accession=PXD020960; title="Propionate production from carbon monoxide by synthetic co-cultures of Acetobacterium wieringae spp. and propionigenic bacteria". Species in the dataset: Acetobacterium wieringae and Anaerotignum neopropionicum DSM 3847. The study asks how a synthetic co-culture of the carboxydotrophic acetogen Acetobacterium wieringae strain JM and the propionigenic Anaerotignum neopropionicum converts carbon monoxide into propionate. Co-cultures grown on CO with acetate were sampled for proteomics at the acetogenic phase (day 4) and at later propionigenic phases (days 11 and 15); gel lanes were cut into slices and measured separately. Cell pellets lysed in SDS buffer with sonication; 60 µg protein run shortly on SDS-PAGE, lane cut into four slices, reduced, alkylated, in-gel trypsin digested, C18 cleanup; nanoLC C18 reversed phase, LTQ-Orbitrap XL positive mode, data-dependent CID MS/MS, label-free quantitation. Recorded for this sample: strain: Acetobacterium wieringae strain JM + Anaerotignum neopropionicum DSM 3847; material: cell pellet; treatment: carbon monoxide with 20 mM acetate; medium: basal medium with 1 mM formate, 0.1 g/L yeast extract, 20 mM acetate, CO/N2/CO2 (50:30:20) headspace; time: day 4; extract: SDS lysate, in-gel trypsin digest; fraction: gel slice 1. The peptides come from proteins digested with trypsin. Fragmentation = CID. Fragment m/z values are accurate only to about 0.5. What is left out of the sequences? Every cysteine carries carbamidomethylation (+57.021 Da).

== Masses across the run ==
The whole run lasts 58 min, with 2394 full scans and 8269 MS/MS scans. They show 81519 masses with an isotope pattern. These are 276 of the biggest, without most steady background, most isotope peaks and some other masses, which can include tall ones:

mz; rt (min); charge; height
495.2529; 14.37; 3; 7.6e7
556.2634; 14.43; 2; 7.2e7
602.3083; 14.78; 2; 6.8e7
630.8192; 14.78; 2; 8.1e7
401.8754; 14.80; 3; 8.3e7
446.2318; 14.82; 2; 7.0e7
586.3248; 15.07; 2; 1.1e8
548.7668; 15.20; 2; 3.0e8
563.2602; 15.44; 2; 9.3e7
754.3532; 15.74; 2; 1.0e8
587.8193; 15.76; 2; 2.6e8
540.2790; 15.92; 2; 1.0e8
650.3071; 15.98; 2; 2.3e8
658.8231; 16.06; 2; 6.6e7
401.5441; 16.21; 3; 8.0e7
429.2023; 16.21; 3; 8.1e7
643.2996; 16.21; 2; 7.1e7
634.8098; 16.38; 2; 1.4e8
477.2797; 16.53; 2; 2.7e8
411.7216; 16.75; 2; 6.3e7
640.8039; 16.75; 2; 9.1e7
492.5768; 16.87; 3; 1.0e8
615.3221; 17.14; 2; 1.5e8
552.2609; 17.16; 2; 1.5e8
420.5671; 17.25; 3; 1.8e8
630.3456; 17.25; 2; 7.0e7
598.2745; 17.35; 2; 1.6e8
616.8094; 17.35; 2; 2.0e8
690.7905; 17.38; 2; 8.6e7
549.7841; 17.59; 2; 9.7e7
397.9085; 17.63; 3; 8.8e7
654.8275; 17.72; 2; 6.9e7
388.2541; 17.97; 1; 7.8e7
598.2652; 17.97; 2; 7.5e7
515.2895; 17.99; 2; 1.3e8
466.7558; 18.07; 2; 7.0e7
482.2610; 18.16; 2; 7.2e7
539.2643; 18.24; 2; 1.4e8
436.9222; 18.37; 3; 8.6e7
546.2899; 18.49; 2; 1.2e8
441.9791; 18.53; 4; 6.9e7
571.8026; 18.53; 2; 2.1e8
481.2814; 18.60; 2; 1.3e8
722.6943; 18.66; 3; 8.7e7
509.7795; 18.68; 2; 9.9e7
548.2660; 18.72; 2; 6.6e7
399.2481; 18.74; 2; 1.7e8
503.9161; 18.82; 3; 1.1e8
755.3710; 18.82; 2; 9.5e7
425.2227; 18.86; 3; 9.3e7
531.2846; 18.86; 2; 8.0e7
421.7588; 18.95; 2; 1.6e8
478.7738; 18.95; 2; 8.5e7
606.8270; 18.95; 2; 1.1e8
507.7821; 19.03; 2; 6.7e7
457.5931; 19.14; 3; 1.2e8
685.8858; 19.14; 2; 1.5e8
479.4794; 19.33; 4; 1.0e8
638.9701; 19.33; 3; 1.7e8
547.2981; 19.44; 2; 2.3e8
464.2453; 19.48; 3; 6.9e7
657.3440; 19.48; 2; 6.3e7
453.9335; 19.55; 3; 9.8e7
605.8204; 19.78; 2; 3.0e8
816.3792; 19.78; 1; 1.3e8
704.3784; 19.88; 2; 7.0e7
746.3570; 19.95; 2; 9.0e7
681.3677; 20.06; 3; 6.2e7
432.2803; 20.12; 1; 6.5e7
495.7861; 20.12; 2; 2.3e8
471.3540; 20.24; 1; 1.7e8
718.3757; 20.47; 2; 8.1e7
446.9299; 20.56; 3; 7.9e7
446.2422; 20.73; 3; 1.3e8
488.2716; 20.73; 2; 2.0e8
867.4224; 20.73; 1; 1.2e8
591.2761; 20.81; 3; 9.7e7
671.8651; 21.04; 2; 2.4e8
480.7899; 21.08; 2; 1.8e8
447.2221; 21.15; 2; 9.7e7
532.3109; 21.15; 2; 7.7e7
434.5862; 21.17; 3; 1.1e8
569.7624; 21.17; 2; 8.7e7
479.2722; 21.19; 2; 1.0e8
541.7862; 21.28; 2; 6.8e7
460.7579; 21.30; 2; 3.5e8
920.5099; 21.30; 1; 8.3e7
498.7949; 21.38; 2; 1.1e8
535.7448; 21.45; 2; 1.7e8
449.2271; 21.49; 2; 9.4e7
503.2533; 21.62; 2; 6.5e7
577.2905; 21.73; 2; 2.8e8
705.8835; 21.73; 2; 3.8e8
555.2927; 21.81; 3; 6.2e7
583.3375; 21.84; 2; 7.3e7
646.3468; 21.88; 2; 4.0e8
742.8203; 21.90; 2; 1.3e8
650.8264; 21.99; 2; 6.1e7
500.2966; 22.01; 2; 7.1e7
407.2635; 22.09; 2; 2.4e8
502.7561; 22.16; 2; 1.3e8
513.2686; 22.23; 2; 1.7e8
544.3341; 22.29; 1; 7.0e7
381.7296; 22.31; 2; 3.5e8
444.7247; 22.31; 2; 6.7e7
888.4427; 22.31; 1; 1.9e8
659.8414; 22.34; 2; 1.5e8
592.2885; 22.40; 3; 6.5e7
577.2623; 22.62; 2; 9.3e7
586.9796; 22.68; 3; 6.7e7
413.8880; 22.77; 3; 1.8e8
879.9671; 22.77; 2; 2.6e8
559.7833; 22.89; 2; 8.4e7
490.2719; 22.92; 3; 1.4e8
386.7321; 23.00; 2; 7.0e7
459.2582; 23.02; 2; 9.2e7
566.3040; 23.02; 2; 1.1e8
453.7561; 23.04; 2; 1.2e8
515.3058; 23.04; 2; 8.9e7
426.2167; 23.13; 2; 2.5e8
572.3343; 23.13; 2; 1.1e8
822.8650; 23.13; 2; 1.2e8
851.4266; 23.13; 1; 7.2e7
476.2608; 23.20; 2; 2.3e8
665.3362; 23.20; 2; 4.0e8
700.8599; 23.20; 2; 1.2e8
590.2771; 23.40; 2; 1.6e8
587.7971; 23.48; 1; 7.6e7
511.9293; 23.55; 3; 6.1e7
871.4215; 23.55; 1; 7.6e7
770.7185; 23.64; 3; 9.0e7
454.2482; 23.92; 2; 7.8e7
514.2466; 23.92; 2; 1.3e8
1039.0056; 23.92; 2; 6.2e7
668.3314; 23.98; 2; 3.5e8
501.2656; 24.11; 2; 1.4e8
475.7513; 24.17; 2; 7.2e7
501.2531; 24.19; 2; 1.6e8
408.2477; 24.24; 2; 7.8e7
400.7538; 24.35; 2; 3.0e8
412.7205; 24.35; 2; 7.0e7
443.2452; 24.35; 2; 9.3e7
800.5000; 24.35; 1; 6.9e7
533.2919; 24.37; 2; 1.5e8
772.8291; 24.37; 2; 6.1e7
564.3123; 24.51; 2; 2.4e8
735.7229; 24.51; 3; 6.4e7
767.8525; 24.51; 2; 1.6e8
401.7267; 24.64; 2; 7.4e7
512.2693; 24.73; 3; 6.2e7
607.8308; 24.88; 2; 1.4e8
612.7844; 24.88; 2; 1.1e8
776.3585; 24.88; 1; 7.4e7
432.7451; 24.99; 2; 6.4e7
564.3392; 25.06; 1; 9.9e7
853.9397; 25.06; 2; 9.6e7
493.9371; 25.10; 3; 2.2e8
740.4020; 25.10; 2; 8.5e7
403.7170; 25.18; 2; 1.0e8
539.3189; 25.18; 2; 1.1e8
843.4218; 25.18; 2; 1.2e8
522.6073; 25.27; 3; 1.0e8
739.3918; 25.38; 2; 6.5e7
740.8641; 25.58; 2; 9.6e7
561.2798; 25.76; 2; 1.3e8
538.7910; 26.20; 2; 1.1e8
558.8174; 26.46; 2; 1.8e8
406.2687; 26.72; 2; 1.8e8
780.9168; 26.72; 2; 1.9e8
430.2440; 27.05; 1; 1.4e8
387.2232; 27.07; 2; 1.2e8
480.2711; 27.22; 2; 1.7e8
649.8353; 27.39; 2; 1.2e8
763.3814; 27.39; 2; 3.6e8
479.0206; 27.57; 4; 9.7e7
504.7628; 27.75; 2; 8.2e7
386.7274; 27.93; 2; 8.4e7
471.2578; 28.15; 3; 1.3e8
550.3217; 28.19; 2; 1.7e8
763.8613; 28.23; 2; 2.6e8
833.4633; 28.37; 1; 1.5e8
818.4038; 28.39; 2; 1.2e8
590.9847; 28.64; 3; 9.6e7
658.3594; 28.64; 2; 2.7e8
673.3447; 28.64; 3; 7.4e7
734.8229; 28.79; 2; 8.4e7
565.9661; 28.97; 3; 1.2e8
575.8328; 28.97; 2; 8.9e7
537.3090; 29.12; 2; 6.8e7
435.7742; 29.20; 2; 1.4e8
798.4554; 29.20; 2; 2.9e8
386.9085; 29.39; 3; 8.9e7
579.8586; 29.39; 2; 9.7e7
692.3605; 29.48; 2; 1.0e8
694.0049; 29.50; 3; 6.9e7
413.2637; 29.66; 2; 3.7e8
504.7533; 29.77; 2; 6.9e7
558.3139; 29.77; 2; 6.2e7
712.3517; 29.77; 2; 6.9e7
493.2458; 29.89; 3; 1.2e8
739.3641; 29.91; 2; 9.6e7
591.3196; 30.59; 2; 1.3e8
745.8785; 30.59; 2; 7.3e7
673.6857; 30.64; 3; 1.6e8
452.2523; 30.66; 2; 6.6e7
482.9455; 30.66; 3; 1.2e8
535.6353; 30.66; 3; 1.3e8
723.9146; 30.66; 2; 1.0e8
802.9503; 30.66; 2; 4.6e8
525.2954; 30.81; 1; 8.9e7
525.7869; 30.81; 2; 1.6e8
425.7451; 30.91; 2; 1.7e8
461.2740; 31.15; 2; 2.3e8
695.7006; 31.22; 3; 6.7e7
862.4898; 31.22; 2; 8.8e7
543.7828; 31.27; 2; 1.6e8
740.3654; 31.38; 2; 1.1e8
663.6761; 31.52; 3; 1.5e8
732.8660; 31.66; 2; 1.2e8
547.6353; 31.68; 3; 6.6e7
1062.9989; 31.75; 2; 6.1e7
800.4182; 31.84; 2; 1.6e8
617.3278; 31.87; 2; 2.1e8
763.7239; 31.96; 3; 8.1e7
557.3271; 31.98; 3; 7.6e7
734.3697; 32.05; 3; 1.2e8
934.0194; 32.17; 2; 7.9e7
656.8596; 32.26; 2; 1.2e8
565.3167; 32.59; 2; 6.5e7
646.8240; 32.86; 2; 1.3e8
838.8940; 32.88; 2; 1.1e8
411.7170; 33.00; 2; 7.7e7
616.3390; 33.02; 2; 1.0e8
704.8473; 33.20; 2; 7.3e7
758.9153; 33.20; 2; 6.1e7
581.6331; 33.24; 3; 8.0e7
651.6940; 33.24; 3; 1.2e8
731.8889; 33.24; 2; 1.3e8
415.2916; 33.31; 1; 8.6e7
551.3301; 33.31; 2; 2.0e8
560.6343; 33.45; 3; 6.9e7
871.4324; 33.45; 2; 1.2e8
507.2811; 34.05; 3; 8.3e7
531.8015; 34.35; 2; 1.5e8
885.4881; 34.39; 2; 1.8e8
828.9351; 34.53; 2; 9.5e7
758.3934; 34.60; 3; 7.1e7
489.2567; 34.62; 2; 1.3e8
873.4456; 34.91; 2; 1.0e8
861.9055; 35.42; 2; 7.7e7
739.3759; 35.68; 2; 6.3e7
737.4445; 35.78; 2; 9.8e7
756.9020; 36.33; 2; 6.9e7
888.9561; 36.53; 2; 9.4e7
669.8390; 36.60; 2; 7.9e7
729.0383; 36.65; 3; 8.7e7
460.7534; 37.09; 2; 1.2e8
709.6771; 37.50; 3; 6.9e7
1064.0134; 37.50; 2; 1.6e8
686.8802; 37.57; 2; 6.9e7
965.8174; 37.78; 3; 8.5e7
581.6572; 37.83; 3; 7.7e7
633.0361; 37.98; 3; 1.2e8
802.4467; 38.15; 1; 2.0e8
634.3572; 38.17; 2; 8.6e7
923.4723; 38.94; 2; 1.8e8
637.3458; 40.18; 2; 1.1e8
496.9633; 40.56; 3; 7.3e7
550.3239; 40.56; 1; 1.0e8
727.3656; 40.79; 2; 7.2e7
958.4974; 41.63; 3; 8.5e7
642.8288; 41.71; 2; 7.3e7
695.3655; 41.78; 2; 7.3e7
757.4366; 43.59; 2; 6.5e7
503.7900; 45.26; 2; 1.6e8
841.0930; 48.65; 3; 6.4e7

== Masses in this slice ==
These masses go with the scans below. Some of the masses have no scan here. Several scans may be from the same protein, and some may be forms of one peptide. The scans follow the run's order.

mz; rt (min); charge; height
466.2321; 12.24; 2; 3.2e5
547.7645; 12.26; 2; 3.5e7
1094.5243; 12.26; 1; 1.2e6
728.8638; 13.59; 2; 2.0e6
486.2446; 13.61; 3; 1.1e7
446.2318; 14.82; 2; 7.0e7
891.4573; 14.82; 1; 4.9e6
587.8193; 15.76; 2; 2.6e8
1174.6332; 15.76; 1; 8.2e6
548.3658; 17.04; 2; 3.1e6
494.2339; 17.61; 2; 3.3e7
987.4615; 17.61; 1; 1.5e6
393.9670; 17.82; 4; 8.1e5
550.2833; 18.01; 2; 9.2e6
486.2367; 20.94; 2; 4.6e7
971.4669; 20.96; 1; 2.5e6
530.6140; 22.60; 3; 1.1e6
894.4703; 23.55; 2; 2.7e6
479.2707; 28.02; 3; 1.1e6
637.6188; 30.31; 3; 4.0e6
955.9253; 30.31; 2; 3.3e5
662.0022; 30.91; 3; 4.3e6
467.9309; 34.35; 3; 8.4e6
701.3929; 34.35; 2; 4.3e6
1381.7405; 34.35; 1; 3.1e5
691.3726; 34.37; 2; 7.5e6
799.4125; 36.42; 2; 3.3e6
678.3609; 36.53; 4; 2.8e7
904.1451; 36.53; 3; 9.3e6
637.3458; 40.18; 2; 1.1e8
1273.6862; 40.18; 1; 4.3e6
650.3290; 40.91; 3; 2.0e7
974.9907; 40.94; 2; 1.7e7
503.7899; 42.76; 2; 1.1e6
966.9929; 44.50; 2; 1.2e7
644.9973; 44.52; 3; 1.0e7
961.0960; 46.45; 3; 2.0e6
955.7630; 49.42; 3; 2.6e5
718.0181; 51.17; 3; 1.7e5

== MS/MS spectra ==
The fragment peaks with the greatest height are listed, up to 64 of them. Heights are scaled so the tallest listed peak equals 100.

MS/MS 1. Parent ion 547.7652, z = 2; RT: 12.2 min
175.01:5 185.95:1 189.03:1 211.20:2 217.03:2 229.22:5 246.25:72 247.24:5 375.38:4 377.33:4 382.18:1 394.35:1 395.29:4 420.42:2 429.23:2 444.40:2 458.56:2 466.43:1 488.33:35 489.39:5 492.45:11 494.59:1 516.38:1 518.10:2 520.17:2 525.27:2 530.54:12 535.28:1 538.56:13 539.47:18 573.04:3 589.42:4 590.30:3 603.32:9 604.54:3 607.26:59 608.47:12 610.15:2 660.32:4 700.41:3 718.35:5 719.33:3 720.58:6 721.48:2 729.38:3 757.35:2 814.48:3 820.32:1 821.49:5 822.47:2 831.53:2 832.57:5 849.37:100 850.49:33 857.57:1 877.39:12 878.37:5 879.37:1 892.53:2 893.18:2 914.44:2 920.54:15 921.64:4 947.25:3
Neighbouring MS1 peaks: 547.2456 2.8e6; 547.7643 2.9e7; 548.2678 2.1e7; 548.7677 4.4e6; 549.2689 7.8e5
ID: YGRDDIEAR, confident, 99%
Protein: Aldehyde-alcohol dehydrogenase (adhE, A0A136WFY6, Anaerotignum neopropionicum)
Assignments:
246.25: y2
375.38: y3
488.33: y4
603.32: y5
718.35: y6
377.33: b3
492.45: b4
607.26: b5
849.37: b7
920.54: b8
229.22: y2-NH3
700.41: y6-H2O
914.44: y8-NH3
589.42: b5-H2O
831.53: b7-H2O
821.49: a7
538.56: prec-H2O^2
489.39: y4 M+1
719.33: y6 M+1
850.49: b7 M+1
921.64: b8 M+1

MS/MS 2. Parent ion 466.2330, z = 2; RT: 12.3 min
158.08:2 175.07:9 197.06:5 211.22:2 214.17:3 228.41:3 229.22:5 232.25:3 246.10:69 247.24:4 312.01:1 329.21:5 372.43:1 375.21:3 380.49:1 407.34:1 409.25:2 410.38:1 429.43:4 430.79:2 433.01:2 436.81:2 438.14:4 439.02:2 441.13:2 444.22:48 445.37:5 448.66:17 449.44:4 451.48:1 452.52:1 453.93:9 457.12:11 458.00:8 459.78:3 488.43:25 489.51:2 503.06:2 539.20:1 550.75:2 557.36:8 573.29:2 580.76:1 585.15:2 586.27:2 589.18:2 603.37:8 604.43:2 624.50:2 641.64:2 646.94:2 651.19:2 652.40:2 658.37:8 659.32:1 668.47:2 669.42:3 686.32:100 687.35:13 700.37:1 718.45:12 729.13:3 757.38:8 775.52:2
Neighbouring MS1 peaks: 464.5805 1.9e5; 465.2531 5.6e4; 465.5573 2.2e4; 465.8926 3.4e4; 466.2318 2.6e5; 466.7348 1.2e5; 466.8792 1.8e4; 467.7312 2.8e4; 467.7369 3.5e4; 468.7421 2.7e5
Against scan 1, this peptide measures about 163.06 Da lighter. The two peak together, so the shorter may have broken off the longer in the ion source. Recurring here: that scan's y2, y3, y4, y5 and y6. Shifted by that mass: scan 1's b3 to 214.17 (b2 here), b4 to 329.21 (b3 here), b5 to 444.22 (b4 here), b7 to 686.32 (b6 here), b8 to 757.38 (b7 here).
ID: GRDDIEAR, confident, 99%
Protein: Aldehyde-alcohol dehydrogenase (adhE, A0A136WFY6, Anaerotignum neopropionicum)
Assignments:
175.07: y1
246.10: y2
375.21: y3
488.43: y4
603.37: y5
718.45: y6
214.17: b2
329.21: b3
444.22: b4
557.36: b5
686.32: b6
757.38: b7
158.08: y1-NH3
229.22: y2-NH3
197.06: b2-NH3
669.42: b6-NH3
658.37: a6
457.12: prec-H2O^2
445.37: b4 M+1
489.51: y4 M+1
604.43: y5 M+1
687.35: b6 M+1

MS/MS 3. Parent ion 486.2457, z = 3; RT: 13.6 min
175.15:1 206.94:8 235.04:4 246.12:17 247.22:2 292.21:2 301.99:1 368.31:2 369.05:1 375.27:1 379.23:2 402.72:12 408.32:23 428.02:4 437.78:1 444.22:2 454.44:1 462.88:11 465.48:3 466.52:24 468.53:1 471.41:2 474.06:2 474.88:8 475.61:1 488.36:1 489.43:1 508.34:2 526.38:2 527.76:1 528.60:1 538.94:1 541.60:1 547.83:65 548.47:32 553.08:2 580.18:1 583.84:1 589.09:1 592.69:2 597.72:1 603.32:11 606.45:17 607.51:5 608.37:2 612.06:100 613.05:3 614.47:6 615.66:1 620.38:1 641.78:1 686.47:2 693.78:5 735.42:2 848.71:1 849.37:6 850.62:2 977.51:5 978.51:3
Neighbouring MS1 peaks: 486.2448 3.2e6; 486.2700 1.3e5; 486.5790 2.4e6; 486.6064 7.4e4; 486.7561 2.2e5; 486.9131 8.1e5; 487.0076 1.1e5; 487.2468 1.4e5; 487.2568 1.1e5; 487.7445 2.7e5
ID: AYKYGRDDIEAR, confident, 99%
Protein: Aldehyde-alcohol dehydrogenase (adhE, A0A136WFY6, Anaerotignum neopropionicum)
Assignments:
246.12: y2
603.32: y5
466.52: y8^2
547.83: y9^2
612.06: y10^2
408.32: y10^3
462.88: y11^3
235.04: b2
526.38: b4
428.02: b7^2
606.45: b10^2

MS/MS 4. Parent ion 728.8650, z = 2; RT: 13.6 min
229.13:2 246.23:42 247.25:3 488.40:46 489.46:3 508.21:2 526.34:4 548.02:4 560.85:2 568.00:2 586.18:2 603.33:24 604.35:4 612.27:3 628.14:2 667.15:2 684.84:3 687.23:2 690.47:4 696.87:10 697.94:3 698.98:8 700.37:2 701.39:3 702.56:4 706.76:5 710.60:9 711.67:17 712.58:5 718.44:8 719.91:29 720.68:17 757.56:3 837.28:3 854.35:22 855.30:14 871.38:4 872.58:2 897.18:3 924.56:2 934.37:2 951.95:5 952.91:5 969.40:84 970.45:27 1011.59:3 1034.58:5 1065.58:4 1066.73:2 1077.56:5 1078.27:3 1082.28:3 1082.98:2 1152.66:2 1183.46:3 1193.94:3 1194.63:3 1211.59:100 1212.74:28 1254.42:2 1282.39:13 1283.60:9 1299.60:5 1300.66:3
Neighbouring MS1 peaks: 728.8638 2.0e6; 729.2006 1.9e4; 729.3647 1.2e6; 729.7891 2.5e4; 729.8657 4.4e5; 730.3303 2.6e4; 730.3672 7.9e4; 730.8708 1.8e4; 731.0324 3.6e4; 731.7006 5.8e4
The same neutral mass as scan 3, in a different charge state and at about the same time. The peaks in common include that scan's b4, y2, y5 and y9^2.
ID: AYKYGRDDIEAR, confident, 99%
Protein: Aldehyde-alcohol dehydrogenase (adhE, A0A136WFY6, Anaerotignum neopropionicum)
Assignments:
246.23: y2
488.40: y4
603.33: y5
718.44: y6
548.02: y9^2
526.34: b4
854.35: b7
969.40: b8
1211.59: b10
1282.39: b11
229.13: y2-NH3
700.37: y6-H2O
701.39: y6-NH3
1077.56: y9-NH3
508.21: b4-H2O
837.28: b7-NH3
1065.58: b9-NH3
1194.63: b10-NH3
719.91: prec-H2O^2
489.46: y4 M+1
604.35: y5 M+1
855.30: b7 M+1
970.45: b8 M+1
1066.73: b9-NH3 M+1
1212.74: b10 M+1

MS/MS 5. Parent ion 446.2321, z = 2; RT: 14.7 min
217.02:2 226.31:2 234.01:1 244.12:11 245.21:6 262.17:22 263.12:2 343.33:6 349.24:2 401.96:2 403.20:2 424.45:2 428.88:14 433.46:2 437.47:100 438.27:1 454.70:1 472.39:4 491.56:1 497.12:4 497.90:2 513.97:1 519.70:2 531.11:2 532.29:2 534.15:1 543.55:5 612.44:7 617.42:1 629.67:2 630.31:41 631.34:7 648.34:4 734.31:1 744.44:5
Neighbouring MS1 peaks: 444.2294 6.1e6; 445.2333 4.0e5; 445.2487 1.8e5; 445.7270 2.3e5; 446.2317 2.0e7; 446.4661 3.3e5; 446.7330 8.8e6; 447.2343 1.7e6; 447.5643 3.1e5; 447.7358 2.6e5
ID: FNSAEVPK, confident, 99%
Protein: Aldehyde-alcohol dehydrogenase (adhE, A0A136WFY6, Anaerotignum neopropionicum)
Assignments:
343.33: y3
472.39: y4
630.31: y6
744.44: y7
262.17: b2
349.24: b3
648.34: b6
612.44: y6-H2O
403.20: b4-NH3
532.29: b5-NH3
244.12: b2-H2O or y2
437.47: prec-H2O^2

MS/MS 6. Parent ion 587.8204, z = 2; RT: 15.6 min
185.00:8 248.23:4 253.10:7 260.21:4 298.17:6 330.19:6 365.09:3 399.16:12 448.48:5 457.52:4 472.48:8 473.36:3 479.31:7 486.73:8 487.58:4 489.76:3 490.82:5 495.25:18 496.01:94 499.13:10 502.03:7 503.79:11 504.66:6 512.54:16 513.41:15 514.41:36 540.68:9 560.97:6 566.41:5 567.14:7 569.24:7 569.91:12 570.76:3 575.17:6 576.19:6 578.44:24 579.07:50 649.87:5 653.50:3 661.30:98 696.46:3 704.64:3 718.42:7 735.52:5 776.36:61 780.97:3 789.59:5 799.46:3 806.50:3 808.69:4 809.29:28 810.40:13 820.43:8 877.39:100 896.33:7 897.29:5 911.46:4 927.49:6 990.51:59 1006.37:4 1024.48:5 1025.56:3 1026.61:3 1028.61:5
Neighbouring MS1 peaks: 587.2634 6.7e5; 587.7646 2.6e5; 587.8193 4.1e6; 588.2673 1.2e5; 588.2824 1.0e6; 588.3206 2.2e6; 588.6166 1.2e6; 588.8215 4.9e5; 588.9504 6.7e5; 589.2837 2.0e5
ID: AIITDPSTQTK, confident, 99%
Protein: Aldehyde-alcohol dehydrogenase (adhE, A0A136WFY6, Anaerotignum neopropionicum)
Assignments:
248.23: y2
661.30: y6
776.36: y7
877.39: y8
990.51: y9
496.01: y9^2
185.00: b2
298.17: b3
399.16: b4
514.41: b5
799.46: b8
927.49: b9
1028.61: b10
486.73: y9-H2O^2
579.07: prec-H2O^2

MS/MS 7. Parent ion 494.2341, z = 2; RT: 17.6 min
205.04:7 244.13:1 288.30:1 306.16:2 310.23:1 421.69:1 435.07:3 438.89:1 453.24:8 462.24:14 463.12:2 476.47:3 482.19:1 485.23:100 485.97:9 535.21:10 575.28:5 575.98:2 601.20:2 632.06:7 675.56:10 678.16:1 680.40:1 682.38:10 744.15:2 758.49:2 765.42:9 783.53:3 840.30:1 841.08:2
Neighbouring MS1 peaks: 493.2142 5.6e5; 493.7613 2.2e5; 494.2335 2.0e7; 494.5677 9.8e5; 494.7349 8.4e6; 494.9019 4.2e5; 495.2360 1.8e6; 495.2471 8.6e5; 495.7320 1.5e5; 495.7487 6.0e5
ID: M(ox)GTFPQYK, confident, 99%
Protein: Aldehyde-alcohol dehydrogenase (adhE, A0A136WFY6, Anaerotignum neopropionicum)
Assignments:
310.23: y2
535.21: y4
682.38: y5
783.53: y6
205.04: b2
453.24: b4
765.42: y6-H2O
435.07: b4-H2O
485.23: prec-H2O^2

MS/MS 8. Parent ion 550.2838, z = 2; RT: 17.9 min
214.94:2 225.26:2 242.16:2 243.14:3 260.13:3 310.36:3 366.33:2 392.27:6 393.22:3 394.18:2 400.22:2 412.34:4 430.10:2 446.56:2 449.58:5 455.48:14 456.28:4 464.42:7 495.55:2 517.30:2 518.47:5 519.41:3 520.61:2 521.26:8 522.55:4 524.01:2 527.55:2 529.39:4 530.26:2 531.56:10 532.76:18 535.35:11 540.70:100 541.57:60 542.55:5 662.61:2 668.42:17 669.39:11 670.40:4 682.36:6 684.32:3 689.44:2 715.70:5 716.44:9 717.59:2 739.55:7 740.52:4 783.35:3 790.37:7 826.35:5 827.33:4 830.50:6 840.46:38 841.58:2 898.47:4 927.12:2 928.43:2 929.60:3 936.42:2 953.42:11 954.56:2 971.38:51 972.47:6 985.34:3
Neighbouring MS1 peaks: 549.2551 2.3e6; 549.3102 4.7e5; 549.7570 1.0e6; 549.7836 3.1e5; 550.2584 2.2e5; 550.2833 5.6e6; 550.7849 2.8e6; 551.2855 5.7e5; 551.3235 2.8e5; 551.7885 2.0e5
Compared with scan 7, the neutral mass is about 112.10 Da heavier. The peaks in common include that scan's y4, y5 and y6.
ID: KMGTFPQYK, confident, 99%
Protein: Aldehyde-alcohol dehydrogenase (adhE, A0A136WFY6, Anaerotignum neopropionicum)
Assignments:
535.35: y4
682.36: y5
783.35: y6
392.27: y6^2
840.46: y7
971.38: y8
260.13: b2
790.37: b7
953.42: b8
242.16: b2-H2O
243.14: b2-NH3
400.22: b4-H2O
841.58: y7 M+1
954.56: b8 M+1
972.47: y8 M+1

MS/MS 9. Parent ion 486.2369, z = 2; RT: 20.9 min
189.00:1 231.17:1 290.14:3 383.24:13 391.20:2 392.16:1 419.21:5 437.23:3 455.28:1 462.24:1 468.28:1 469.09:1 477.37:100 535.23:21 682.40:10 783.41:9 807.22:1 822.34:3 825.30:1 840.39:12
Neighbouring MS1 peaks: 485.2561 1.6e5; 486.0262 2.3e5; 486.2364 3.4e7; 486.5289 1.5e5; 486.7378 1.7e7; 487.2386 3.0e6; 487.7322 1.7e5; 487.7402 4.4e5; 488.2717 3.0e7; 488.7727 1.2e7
Relative to scan 7, this peptide measures about 15.99 Da lighter. Recurring here: that scan's y4, y5 and y6. Moved by the same mass: that scan's b4 to 437.23.
ID: MGTFPQYK, confident, 99%
Protein: Aldehyde-alcohol dehydrogenase (adhE, A0A136WFY6, Anaerotignum neopropionicum)
Assignments:
535.23: y4
682.40: y5
783.41: y6
840.39: y7
290.14: b3
437.23: b4
825.30: b7
383.24: y6-H2O^2
822.34: y7-H2O
419.21: b4-H2O
477.37: prec-H2O^2

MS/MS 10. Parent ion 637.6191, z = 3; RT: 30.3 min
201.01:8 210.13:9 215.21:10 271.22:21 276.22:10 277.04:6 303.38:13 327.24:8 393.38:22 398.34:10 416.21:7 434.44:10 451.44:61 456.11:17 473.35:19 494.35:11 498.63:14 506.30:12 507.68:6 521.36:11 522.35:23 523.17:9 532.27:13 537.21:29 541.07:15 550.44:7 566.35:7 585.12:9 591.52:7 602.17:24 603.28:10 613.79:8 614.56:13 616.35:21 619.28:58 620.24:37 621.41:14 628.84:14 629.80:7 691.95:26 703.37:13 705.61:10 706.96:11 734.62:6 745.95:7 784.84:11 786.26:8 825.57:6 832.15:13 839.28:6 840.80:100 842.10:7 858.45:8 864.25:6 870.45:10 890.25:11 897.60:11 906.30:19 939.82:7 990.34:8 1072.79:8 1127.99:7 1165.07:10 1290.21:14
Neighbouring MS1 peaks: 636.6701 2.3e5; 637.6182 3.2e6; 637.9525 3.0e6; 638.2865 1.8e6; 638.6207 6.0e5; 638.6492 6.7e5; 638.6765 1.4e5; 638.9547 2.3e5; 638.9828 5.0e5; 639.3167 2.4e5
ID: VMYEHPEADFADLAM(ox)R, confident, 99%
Protein: Aldehyde-alcohol dehydrogenase (adhE, A0A136WFY6, Anaerotignum neopropionicum)
Assignments:
393.38: y3
506.30: y4
839.28: y7
840.80: y14^2
906.30: y15^2
537.21: b9^2
703.37: b12^2
897.60: y15-H2O^2
858.45: a7

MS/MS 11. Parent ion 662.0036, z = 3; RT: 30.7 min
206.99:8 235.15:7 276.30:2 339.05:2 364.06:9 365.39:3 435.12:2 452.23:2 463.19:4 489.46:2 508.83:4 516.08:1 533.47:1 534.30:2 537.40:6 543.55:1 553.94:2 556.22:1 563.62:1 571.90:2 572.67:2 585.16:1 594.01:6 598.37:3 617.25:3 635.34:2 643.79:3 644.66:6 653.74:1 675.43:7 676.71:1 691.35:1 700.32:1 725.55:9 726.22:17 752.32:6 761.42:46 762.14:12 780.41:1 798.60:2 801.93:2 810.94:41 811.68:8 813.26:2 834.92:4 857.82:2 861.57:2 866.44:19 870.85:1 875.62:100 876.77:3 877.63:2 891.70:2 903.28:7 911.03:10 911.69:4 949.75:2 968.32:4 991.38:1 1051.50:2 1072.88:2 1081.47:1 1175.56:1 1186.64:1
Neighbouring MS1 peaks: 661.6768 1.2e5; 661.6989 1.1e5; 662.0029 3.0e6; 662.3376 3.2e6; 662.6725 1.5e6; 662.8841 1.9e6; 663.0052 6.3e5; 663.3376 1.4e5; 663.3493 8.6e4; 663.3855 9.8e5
ID: YAEVATYLGLPGKTDEEK, confident, 99%
Protein: Aldehyde-alcohol dehydrogenase (adhE, A0A136WFY6, Anaerotignum neopropionicum)
Assignments:
903.28: y8
452.23: y8^2
508.83: y9^2
537.40: y10^2
594.01: y11^2
675.43: y12^2
726.22: y13^2
761.42: y14^2
810.94: y15^2
875.62: y16^2
235.15: b2
364.06: b3
463.19: b4
534.30: b5
968.32: b9
752.32: y14-H2O^2
801.93: y15-H2O^2
866.44: y16-H2O^2
617.25: b6-H2O
206.99: a2

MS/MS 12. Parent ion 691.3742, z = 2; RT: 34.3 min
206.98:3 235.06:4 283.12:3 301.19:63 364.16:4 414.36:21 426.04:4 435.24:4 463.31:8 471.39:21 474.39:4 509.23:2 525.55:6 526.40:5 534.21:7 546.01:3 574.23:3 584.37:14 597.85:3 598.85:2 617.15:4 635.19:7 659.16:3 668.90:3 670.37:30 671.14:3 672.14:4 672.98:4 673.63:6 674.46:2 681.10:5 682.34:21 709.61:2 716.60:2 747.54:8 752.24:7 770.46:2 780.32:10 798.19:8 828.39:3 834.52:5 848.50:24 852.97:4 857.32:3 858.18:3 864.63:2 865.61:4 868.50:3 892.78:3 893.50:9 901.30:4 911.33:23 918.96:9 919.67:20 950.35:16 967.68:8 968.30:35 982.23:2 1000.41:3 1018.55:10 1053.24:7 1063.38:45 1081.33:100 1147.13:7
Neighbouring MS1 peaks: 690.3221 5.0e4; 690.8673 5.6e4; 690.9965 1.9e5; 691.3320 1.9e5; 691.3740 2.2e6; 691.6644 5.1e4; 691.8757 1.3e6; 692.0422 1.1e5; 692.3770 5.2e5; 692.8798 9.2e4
Against scan 11, the neutral mass is about 602.26 Da lighter. The peaks in common include that scan's b2, b3, b4, b5 and b9. Moved by the same mass: that scan's y8 to 301.19 (y3 here).
ID: YAEVATYLGLPGK, confident, 99%
Protein: Aldehyde-alcohol dehydrogenase (adhE, A0A136WFY6, Anaerotignum neopropionicum)
Assignments:
301.19: y3
414.36: y4
471.39: y5
584.37: y6
747.54: y7
848.50: y8
919.67: y9
1018.55: y10
235.06: b2
364.16: b3
463.31: b4
534.21: b5
635.19: b6
798.19: b7
911.33: b8
968.30: b9
1081.33: b10
283.12: y3-H2O
617.15: b6-H2O
780.32: b7-H2O
893.50: b8-H2O
950.35: b9-H2O
1063.38: b10-H2O
206.98: a2
435.24: a4
682.34: prec-H2O^2

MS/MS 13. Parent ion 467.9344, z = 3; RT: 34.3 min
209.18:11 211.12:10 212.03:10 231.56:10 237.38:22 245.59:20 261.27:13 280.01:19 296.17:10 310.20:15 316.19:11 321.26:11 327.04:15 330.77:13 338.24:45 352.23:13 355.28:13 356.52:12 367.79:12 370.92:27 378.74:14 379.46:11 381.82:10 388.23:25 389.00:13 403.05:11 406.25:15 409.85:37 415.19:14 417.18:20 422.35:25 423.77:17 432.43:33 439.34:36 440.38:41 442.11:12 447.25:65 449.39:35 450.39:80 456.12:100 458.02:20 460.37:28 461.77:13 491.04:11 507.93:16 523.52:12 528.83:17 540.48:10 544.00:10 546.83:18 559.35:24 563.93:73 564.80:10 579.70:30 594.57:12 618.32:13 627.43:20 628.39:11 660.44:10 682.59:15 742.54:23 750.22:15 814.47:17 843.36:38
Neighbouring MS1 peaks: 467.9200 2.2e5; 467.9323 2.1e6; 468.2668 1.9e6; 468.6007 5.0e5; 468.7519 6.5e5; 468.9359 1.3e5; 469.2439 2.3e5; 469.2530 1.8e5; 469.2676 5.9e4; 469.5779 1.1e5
ID: KAFIVTDGFLYK, confident, 99%
Protein: Aldehyde-alcohol dehydrogenase (adhE, A0A136WFY6, Anaerotignum neopropionicum)
Assignments:
310.20: y2
627.43: y5
742.54: y6
843.36: y7
422.35: y7^2
460.37: b4
559.35: b5
660.44: b6
330.77: b6^2
388.23: b7^2
546.83: b10^2

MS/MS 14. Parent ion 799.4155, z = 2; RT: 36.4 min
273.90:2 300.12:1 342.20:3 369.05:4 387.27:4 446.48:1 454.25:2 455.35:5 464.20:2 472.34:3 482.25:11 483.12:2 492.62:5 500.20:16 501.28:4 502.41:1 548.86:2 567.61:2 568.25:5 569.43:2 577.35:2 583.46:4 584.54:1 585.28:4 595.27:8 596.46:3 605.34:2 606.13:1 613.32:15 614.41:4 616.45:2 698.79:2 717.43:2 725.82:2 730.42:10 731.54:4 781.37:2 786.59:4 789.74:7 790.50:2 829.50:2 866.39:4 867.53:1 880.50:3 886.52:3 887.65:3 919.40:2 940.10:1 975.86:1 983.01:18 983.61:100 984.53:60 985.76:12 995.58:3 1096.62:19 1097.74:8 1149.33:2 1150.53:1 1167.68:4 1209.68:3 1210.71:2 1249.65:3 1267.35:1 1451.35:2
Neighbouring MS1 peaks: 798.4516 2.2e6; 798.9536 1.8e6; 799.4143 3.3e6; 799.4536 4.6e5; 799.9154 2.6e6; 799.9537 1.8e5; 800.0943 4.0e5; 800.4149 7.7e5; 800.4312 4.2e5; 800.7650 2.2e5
ID: VSMLATDYTDGLALK, probable, 90%
Protein: Aldehyde-alcohol dehydrogenase (adhE, A0A136WFY6, Anaerotignum neopropionicum)
Assignments:
616.45: y6
880.50: y8
995.58: y9
1096.62: y10
1167.68: y11
585.28: b6-H2O
1249.65: b12-H2O
1097.74: y10 M+1

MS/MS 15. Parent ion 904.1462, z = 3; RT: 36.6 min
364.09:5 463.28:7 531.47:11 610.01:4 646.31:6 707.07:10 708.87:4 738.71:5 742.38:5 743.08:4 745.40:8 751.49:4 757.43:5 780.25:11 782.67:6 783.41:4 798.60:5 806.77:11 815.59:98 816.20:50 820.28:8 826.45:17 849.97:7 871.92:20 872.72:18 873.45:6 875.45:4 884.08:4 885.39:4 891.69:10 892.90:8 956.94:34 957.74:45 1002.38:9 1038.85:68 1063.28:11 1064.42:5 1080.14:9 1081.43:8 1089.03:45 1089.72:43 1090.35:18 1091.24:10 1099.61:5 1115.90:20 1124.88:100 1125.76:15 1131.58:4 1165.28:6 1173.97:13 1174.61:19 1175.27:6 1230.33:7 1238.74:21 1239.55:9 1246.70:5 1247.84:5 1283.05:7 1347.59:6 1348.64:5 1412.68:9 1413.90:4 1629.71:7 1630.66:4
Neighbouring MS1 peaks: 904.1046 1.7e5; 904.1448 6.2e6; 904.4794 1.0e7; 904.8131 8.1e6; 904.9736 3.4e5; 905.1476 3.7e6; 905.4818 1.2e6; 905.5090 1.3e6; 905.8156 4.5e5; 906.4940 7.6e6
Against scan 11, this peptide measures about 726.43 Da heavier. The peaks in common include that scan's b3 and b4. Moved by the same mass, divided by the ion's charge: that scan's y8 to 1629.71 (y15 here), y8^2 to 815.59 (y15^2 here), y9^2 to 871.92 (y16^2 here), y11^2 to 956.94 (y18^2 here), y12^2 to 1038.85 (y19^2 here).
ID: YAEVATYLGLPGKTDEEKVDSLIAK, confident, 99%
Protein: Aldehyde-alcohol dehydrogenase (adhE, A0A136WFY6, Anaerotignum neopropionicum)
Assignments:
531.47: y5
646.31: y6
745.40: y7
873.45: y8
1002.38: y9
1131.58: y10
1246.70: y11
1347.59: y12
738.71: y13^2
1629.71: y15
815.59: y15^2
871.92: y16^2
956.94: y18^2
1038.85: y19^2
1089.03: y20^2
1124.88: y21^2
1174.61: y22^2
826.45: y23^3
364.09: b3
463.28: b4
1090.35: b20^2
891.69: y17-H2O^2
1080.14: y20-H2O^2
1165.28: y22-H2O^2
820.28: y23-H2O^3
780.25: b7-H2O
806.77: y15-H2O^2 or y15-NH3^2
1348.64: y12 M+1
1630.66: y15 M+1

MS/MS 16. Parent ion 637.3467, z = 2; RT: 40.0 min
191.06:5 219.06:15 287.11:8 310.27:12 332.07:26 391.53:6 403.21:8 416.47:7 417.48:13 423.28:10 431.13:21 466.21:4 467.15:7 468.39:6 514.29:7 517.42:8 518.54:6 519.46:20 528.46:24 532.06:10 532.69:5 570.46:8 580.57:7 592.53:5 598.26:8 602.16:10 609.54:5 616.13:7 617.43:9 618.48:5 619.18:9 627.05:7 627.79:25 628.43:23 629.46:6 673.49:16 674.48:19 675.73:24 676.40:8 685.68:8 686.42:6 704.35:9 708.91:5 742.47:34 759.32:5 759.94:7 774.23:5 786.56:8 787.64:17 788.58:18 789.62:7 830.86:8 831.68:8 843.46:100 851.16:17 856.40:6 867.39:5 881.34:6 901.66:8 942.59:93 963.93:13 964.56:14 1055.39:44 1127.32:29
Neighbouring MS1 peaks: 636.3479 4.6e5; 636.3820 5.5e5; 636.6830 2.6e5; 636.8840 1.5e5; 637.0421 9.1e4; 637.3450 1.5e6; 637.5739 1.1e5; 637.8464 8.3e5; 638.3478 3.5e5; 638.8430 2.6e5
Relative to scan 13, this peptide measures about 128.10 Da lighter. Shared peaks include that scan's y2, y6 and y7. Shifted by that mass: scan 13's b4 to 332.07 (b3 here), b5 to 431.13 (b4 here), b6 to 532.06 (b5 here).
ID: AFIVTDGFLYK, confident, 99%
Protein: Aldehyde-alcohol dehydrogenase (adhE, A0A136WFY6, Anaerotignum neopropionicum)
Assignments:
310.27: y2
423.28: y3
570.46: y4
742.47: y6
843.46: y7
942.59: y8
1055.39: y9
528.46: y9^2
602.16: y10^2
219.06: b2
332.07: b3
431.13: b4
532.06: b5
704.35: b7
964.56: b9
1127.32: b10
519.46: y9-H2O^2
514.29: b5-H2O
686.42: b7-H2O
191.06: a2
403.21: a4
676.40: a7
628.43: prec-H2O^2

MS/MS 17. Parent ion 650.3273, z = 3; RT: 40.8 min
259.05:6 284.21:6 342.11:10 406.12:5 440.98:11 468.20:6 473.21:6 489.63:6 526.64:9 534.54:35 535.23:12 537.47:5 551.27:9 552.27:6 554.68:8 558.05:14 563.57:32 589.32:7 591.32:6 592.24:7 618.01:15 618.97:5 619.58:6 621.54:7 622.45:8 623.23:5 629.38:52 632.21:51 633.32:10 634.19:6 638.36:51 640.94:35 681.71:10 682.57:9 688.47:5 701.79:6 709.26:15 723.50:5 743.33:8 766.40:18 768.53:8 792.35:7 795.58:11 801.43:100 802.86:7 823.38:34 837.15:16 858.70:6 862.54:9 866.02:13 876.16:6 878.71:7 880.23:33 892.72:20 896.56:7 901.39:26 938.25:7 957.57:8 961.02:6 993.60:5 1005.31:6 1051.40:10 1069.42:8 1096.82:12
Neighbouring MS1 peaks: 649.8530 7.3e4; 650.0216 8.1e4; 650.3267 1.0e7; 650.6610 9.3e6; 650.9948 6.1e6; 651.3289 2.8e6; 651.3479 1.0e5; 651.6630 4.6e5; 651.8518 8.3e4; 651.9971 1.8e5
ID: EFAPDVIIAIGGGSAM(ox)DAAK, confident, 99%
Protein: Aldehyde-alcohol dehydrogenase (adhE, A0A136WFY6, Anaerotignum neopropionicum)
Assignments:
551.27: y5
622.45: y6
709.26: y7
766.40: y8
823.38: y9
880.23: y10
440.98: y10^2
993.60: y11
589.32: y13^2
801.43: y17^2
837.15: y18^2
1069.42: b10
535.23: b10^2
563.57: b11^2
259.05: b2-H2O

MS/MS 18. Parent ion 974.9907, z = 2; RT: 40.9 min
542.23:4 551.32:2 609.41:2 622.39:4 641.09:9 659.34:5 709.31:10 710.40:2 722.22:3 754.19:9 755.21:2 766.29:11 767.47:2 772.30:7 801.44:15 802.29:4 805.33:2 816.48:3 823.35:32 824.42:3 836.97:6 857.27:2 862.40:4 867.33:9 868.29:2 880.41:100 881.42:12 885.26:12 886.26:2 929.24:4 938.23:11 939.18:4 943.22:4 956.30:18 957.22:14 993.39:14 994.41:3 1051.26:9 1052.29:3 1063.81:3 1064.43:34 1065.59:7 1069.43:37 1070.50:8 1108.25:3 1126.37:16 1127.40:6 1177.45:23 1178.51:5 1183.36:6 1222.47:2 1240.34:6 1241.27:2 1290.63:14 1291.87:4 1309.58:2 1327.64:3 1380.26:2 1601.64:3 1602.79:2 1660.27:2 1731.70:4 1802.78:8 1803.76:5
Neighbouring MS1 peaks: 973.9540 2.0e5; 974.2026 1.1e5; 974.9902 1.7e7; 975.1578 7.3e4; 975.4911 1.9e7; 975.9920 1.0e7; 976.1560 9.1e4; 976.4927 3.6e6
The same neutral mass as scan 17, at another charge and at about the same time. Shared peaks include scan 17's y6, y7, y8, y9, y10, y11, y17^2 and y18^2.
ID: EFAPDVIIAIGGGSAM(ox)DAAK, confident, 99%
Protein: Aldehyde-alcohol dehydrogenase (adhE, A0A136WFY6, Anaerotignum neopropionicum)
Assignments:
551.32: y5
622.39: y6
709.31: y7
766.29: y8
823.35: y9
880.41: y10
993.39: y11
1064.43: y12
1177.45: y13
1290.63: y14
1601.64: y17
801.44: y17^2
836.97: y18^2
659.34: b6
772.30: b7
885.26: b8
956.30: b9
1069.43: b10
1126.37: b11
1327.64: b14
1731.70: b18
805.33: y9-H2O
862.40: y10-H2O
542.23: b5-H2O
641.09: b6-H2O
754.19: b7-H2O
867.33: b8-H2O
938.23: b9-H2O
1222.47: b13-H2O
1309.58: b14-H2O
710.40: y7 M+1
755.21: b7-H2O M+1
767.47: y8 M+1
824.42: y9 M+1
868.29: b8-H2O M+1
881.42: y10 M+1
886.26: b8 M+1
939.18: b9-H2O M+1
957.22: b9 M+1
994.41: y11 M+1
1065.59: y12 M+1
1070.50: b10 M+1
1127.40: b11 M+1
1178.51: y13 M+1
1602.79: y17 M+1

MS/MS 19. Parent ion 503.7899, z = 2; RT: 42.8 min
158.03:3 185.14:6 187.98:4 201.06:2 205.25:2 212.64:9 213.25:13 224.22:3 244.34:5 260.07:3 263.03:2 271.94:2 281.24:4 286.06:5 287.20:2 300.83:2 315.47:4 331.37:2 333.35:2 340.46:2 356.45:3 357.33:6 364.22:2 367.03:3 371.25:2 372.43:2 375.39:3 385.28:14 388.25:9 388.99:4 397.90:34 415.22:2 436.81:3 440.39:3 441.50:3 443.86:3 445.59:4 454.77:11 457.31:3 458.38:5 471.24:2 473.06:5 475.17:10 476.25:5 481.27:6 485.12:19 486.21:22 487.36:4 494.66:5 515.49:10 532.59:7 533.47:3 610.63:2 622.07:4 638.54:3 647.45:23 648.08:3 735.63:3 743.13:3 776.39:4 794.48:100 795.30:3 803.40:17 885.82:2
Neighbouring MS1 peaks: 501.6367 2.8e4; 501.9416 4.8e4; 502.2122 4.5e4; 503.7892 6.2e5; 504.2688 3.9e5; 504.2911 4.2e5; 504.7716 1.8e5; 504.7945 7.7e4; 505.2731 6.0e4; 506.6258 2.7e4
ID: LVFDFLPR, confident, 99%
Protein: Aldehyde-alcohol dehydrogenase (adhE, A0A136WFY6, Anaerotignum neopropionicum)
Assignments:
385.28: y3
647.45: y5
794.48: y6
397.90: y6^2
213.25: b2
475.17: b4
776.39: y6-H2O
457.31: b4-H2O
185.14: a2
795.30: y6 M+1

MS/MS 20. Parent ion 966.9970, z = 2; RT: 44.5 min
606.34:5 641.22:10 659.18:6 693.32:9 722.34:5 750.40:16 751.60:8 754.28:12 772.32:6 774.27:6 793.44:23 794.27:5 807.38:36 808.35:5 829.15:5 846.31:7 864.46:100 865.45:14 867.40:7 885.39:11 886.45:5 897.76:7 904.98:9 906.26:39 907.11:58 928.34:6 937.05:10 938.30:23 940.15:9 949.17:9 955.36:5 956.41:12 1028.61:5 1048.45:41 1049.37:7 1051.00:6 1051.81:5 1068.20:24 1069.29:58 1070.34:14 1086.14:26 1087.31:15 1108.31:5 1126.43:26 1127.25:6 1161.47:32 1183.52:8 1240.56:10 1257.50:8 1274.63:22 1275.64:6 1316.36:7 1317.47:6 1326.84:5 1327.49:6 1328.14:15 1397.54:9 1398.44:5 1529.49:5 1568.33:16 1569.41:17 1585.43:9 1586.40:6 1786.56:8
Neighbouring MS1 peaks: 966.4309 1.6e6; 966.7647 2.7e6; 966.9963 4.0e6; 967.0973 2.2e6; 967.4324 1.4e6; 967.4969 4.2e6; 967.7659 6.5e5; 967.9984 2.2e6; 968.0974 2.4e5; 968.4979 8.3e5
Compared with scan 17, the neutral mass is about 15.98 Da lighter. Shared peaks include that scan's b10. Shifted by that mass: that scan's y6 to 606.34, y7 to 693.32, y8 to 750.40, y9 to 807.38, y10 to 864.46.
ID: EFAPDVIIAIGGGSAMDAAK, confident, 99%
Protein: Aldehyde-alcohol dehydrogenase (adhE, A0A136WFY6, Anaerotignum neopropionicum)
Assignments:
606.34: y6
693.32: y7
750.40: y8
807.38: y9
864.46: y10
1048.45: y12
1161.47: y13
1274.63: y14
793.44: y17^2
829.15: y18^2
659.18: b6
772.32: b7
885.39: b8
956.41: b9
1069.29: b10
1126.43: b11
1183.52: b12
1240.56: b13
1327.49: b14
846.31: y10-H2O
1257.50: y14-NH3
641.22: b6-H2O
754.28: b7-H2O
867.40: b8-H2O
938.30: b9-H2O
928.34: a9
751.60: y8 M+1
808.35: y9 M+1
865.45: y10 M+1
886.45: b8 M+1
1049.37: y12 M+1
1070.34: b10 M+1
1127.25: b11 M+1
1275.64: y14 M+1

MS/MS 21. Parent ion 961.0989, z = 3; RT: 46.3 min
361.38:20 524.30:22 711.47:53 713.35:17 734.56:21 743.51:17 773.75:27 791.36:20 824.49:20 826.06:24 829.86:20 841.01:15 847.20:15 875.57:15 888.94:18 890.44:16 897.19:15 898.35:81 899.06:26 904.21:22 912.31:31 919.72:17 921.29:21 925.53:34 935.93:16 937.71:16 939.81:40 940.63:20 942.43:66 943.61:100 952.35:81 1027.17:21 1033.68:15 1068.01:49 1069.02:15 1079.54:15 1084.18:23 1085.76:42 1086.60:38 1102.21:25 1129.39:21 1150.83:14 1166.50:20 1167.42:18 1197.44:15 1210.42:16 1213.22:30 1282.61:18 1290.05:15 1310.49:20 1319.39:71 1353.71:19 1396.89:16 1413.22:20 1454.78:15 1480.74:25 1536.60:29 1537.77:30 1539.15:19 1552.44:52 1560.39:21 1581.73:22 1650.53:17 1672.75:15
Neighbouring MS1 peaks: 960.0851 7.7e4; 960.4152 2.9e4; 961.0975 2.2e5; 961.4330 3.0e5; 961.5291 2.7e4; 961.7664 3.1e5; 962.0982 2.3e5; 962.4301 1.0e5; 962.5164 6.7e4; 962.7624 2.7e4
ID: YSIADYELMPTIAISDADM(ox)M(ox)MDQPK, unlikely, 35% or YSIADYELMPTIAISDADMM(ox)M(ox)DQPK, unlikely, 30% or YSIADYELMPTIAISDADM(ox)MM(ox)DQPK, unlikely, 25%
Protein: Aldehyde-alcohol dehydrogenase (adhE, A0A136WFY6, Anaerotignum neopropionicum)
Assignments for the first candidate:
912.31: y7
1027.17: y8
1213.22: y10
898.35: y16^2
1166.50: y20^2
713.35: b6
1581.73: b14
791.36: b14^2
1319.39: b23^2
841.01: y15-H2O^2
826.06: b15-H2O^2
1310.49: b23-H2O^2

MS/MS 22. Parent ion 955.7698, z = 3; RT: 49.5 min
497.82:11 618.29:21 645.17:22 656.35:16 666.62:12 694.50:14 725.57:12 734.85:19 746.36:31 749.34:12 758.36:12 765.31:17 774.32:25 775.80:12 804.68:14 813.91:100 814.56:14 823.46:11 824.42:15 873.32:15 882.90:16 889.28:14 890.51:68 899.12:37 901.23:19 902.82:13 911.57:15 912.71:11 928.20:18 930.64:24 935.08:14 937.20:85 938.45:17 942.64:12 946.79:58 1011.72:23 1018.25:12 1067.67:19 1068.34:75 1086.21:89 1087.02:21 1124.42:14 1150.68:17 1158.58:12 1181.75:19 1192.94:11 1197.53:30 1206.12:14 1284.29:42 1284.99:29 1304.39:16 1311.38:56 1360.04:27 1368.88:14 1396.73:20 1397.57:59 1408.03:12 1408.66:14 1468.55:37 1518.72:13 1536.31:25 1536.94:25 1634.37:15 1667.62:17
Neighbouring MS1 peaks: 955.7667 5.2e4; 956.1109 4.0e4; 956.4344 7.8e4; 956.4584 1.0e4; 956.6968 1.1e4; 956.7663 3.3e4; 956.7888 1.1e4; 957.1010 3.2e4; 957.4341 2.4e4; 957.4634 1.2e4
ID: YSIADYELMPTIAISDADMM(ox)MDQPK, possible, 45% or YSIADYELMPTIAISDADM(ox)MMDQPK, possible, 40%
Protein: Aldehyde-alcohol dehydrogenase (adhE, A0A136WFY6, Anaerotignum neopropionicum)
Assignments for the first candidate:
618.29: y5
765.31: y6
1197.53: y10
1284.29: y11
1468.55: y13
890.51: y16^2
1158.58: y20^2
1086.21: b9
928.20: b17^2
1124.42: b20^2
1311.38: b23^2
1360.04: b24^2
734.85: y13^2 or b13^2
1397.57: y12 or b12
1087.02: b9 M+1

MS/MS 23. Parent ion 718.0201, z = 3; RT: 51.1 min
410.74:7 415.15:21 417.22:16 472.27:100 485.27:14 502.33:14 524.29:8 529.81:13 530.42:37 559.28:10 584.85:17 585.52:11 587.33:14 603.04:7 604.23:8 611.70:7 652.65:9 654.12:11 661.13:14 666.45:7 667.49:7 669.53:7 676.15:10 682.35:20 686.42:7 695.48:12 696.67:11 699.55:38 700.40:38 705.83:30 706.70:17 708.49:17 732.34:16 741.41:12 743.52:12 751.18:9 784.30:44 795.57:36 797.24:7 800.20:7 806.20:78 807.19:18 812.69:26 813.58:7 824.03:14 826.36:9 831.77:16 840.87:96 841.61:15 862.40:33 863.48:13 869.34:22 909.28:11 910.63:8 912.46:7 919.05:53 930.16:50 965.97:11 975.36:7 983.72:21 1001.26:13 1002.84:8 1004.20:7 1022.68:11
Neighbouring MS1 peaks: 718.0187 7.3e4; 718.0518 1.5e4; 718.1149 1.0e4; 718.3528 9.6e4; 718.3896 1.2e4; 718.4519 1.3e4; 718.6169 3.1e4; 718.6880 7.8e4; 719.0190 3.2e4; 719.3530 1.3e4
ID: MANASTIAGIAFSNAFLGVCH, probable, 90%
Protein: Aldehyde-alcohol dehydrogenase (adhE, A0A136WFY6, Anaerotignum neopropionicum)
Assignments:
415.15: y3
472.27: y4
611.70: y11^2
975.36: y19^2
784.30: b16^2
840.87: b17^2
869.34: b18^2
559.28: b6-NH3
912.46: b10-H2O
666.45: b14-H2O^2
732.34: y6 or y14^2

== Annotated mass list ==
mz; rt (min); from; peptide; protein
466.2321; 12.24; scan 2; GRDDIEAR; adhE
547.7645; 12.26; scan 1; YGRDDIEAR; adhE
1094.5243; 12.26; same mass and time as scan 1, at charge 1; YGRDDIEAR; adhE
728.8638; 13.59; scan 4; AYKYGRDDIEAR; adhE
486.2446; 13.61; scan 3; AYKYGRDDIEAR; adhE
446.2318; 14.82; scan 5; FNSAEVPK; adhE
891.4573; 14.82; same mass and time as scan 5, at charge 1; FNSAEVPK; adhE
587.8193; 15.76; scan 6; AIITDPSTQTK; adhE
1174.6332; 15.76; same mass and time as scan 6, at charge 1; AIITDPSTQTK; adhE
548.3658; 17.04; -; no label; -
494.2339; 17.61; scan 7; M(ox)GTFPQYK; adhE
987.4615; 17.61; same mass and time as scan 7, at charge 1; M(ox)GTFPQYK; adhE
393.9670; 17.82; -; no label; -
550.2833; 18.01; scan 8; KMGTFPQYK; adhE
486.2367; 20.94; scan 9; MGTFPQYK; adhE
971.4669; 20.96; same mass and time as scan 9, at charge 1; MGTFPQYK; adhE
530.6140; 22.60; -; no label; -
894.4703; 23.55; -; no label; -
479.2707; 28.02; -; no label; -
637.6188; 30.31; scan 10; VMYEHPEADFADLAM(ox)R; adhE
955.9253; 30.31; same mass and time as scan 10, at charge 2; VMYEHPEADFADLAM(ox)R; adhE
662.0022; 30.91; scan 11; YAEVATYLGLPGKTDEEK; adhE
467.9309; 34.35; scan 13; KAFIVTDGFLYK; adhE
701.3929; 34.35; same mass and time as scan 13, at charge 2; KAFIVTDGFLYK; adhE
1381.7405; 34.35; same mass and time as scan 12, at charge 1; YAEVATYLGLPGK; adhE
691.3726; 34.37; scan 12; YAEVATYLGLPGK; adhE
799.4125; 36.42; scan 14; VSMLATDYTDGLALK; adhE
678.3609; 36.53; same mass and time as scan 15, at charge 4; YAEVATYLGLPGKTDEEKVDSLIAK; adhE
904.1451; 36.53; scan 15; YAEVATYLGLPGKTDEEKVDSLIAK; adhE
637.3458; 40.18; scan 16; AFIVTDGFLYK; adhE
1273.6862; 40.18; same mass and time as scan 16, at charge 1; AFIVTDGFLYK; adhE
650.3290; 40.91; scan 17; EFAPDVIIAIGGGSAM(ox)DAAK; adhE
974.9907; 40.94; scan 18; EFAPDVIIAIGGGSAM(ox)DAAK; adhE
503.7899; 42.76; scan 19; LVFDFLPR; adhE
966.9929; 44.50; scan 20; EFAPDVIIAIGGGSAMDAAK; adhE
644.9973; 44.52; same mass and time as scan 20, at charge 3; EFAPDVIIAIGGGSAMDAAK; adhE
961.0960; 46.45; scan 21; YSIADYELMPTIAISDADM(ox)M(ox)MDQPK (site uncertain); adhE
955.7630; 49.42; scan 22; YSIADYELMPTIAISDADMM(ox)MDQPK (site uncertain); adhE
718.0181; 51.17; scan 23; MANASTIAGIAFSNAFLGVCH; adhE

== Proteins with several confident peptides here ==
- Scans 1, 2, 3, 4, 5, 6, 7, 8, 9, 10, 11, 12, 13, 14, 15, 16, 17, 18, 19, 20, 21, 22 and 23: 18 peptides of Aldehyde-alcohol dehydrogenase (adhE, A0A136WFY6, Anaerotignum neopropionicum). These scans cover residues 498-509, 551-570, 574-589, 626-661, 680-694, 698-717, 720-740, 768-784 and 792-816 of its 880 residues.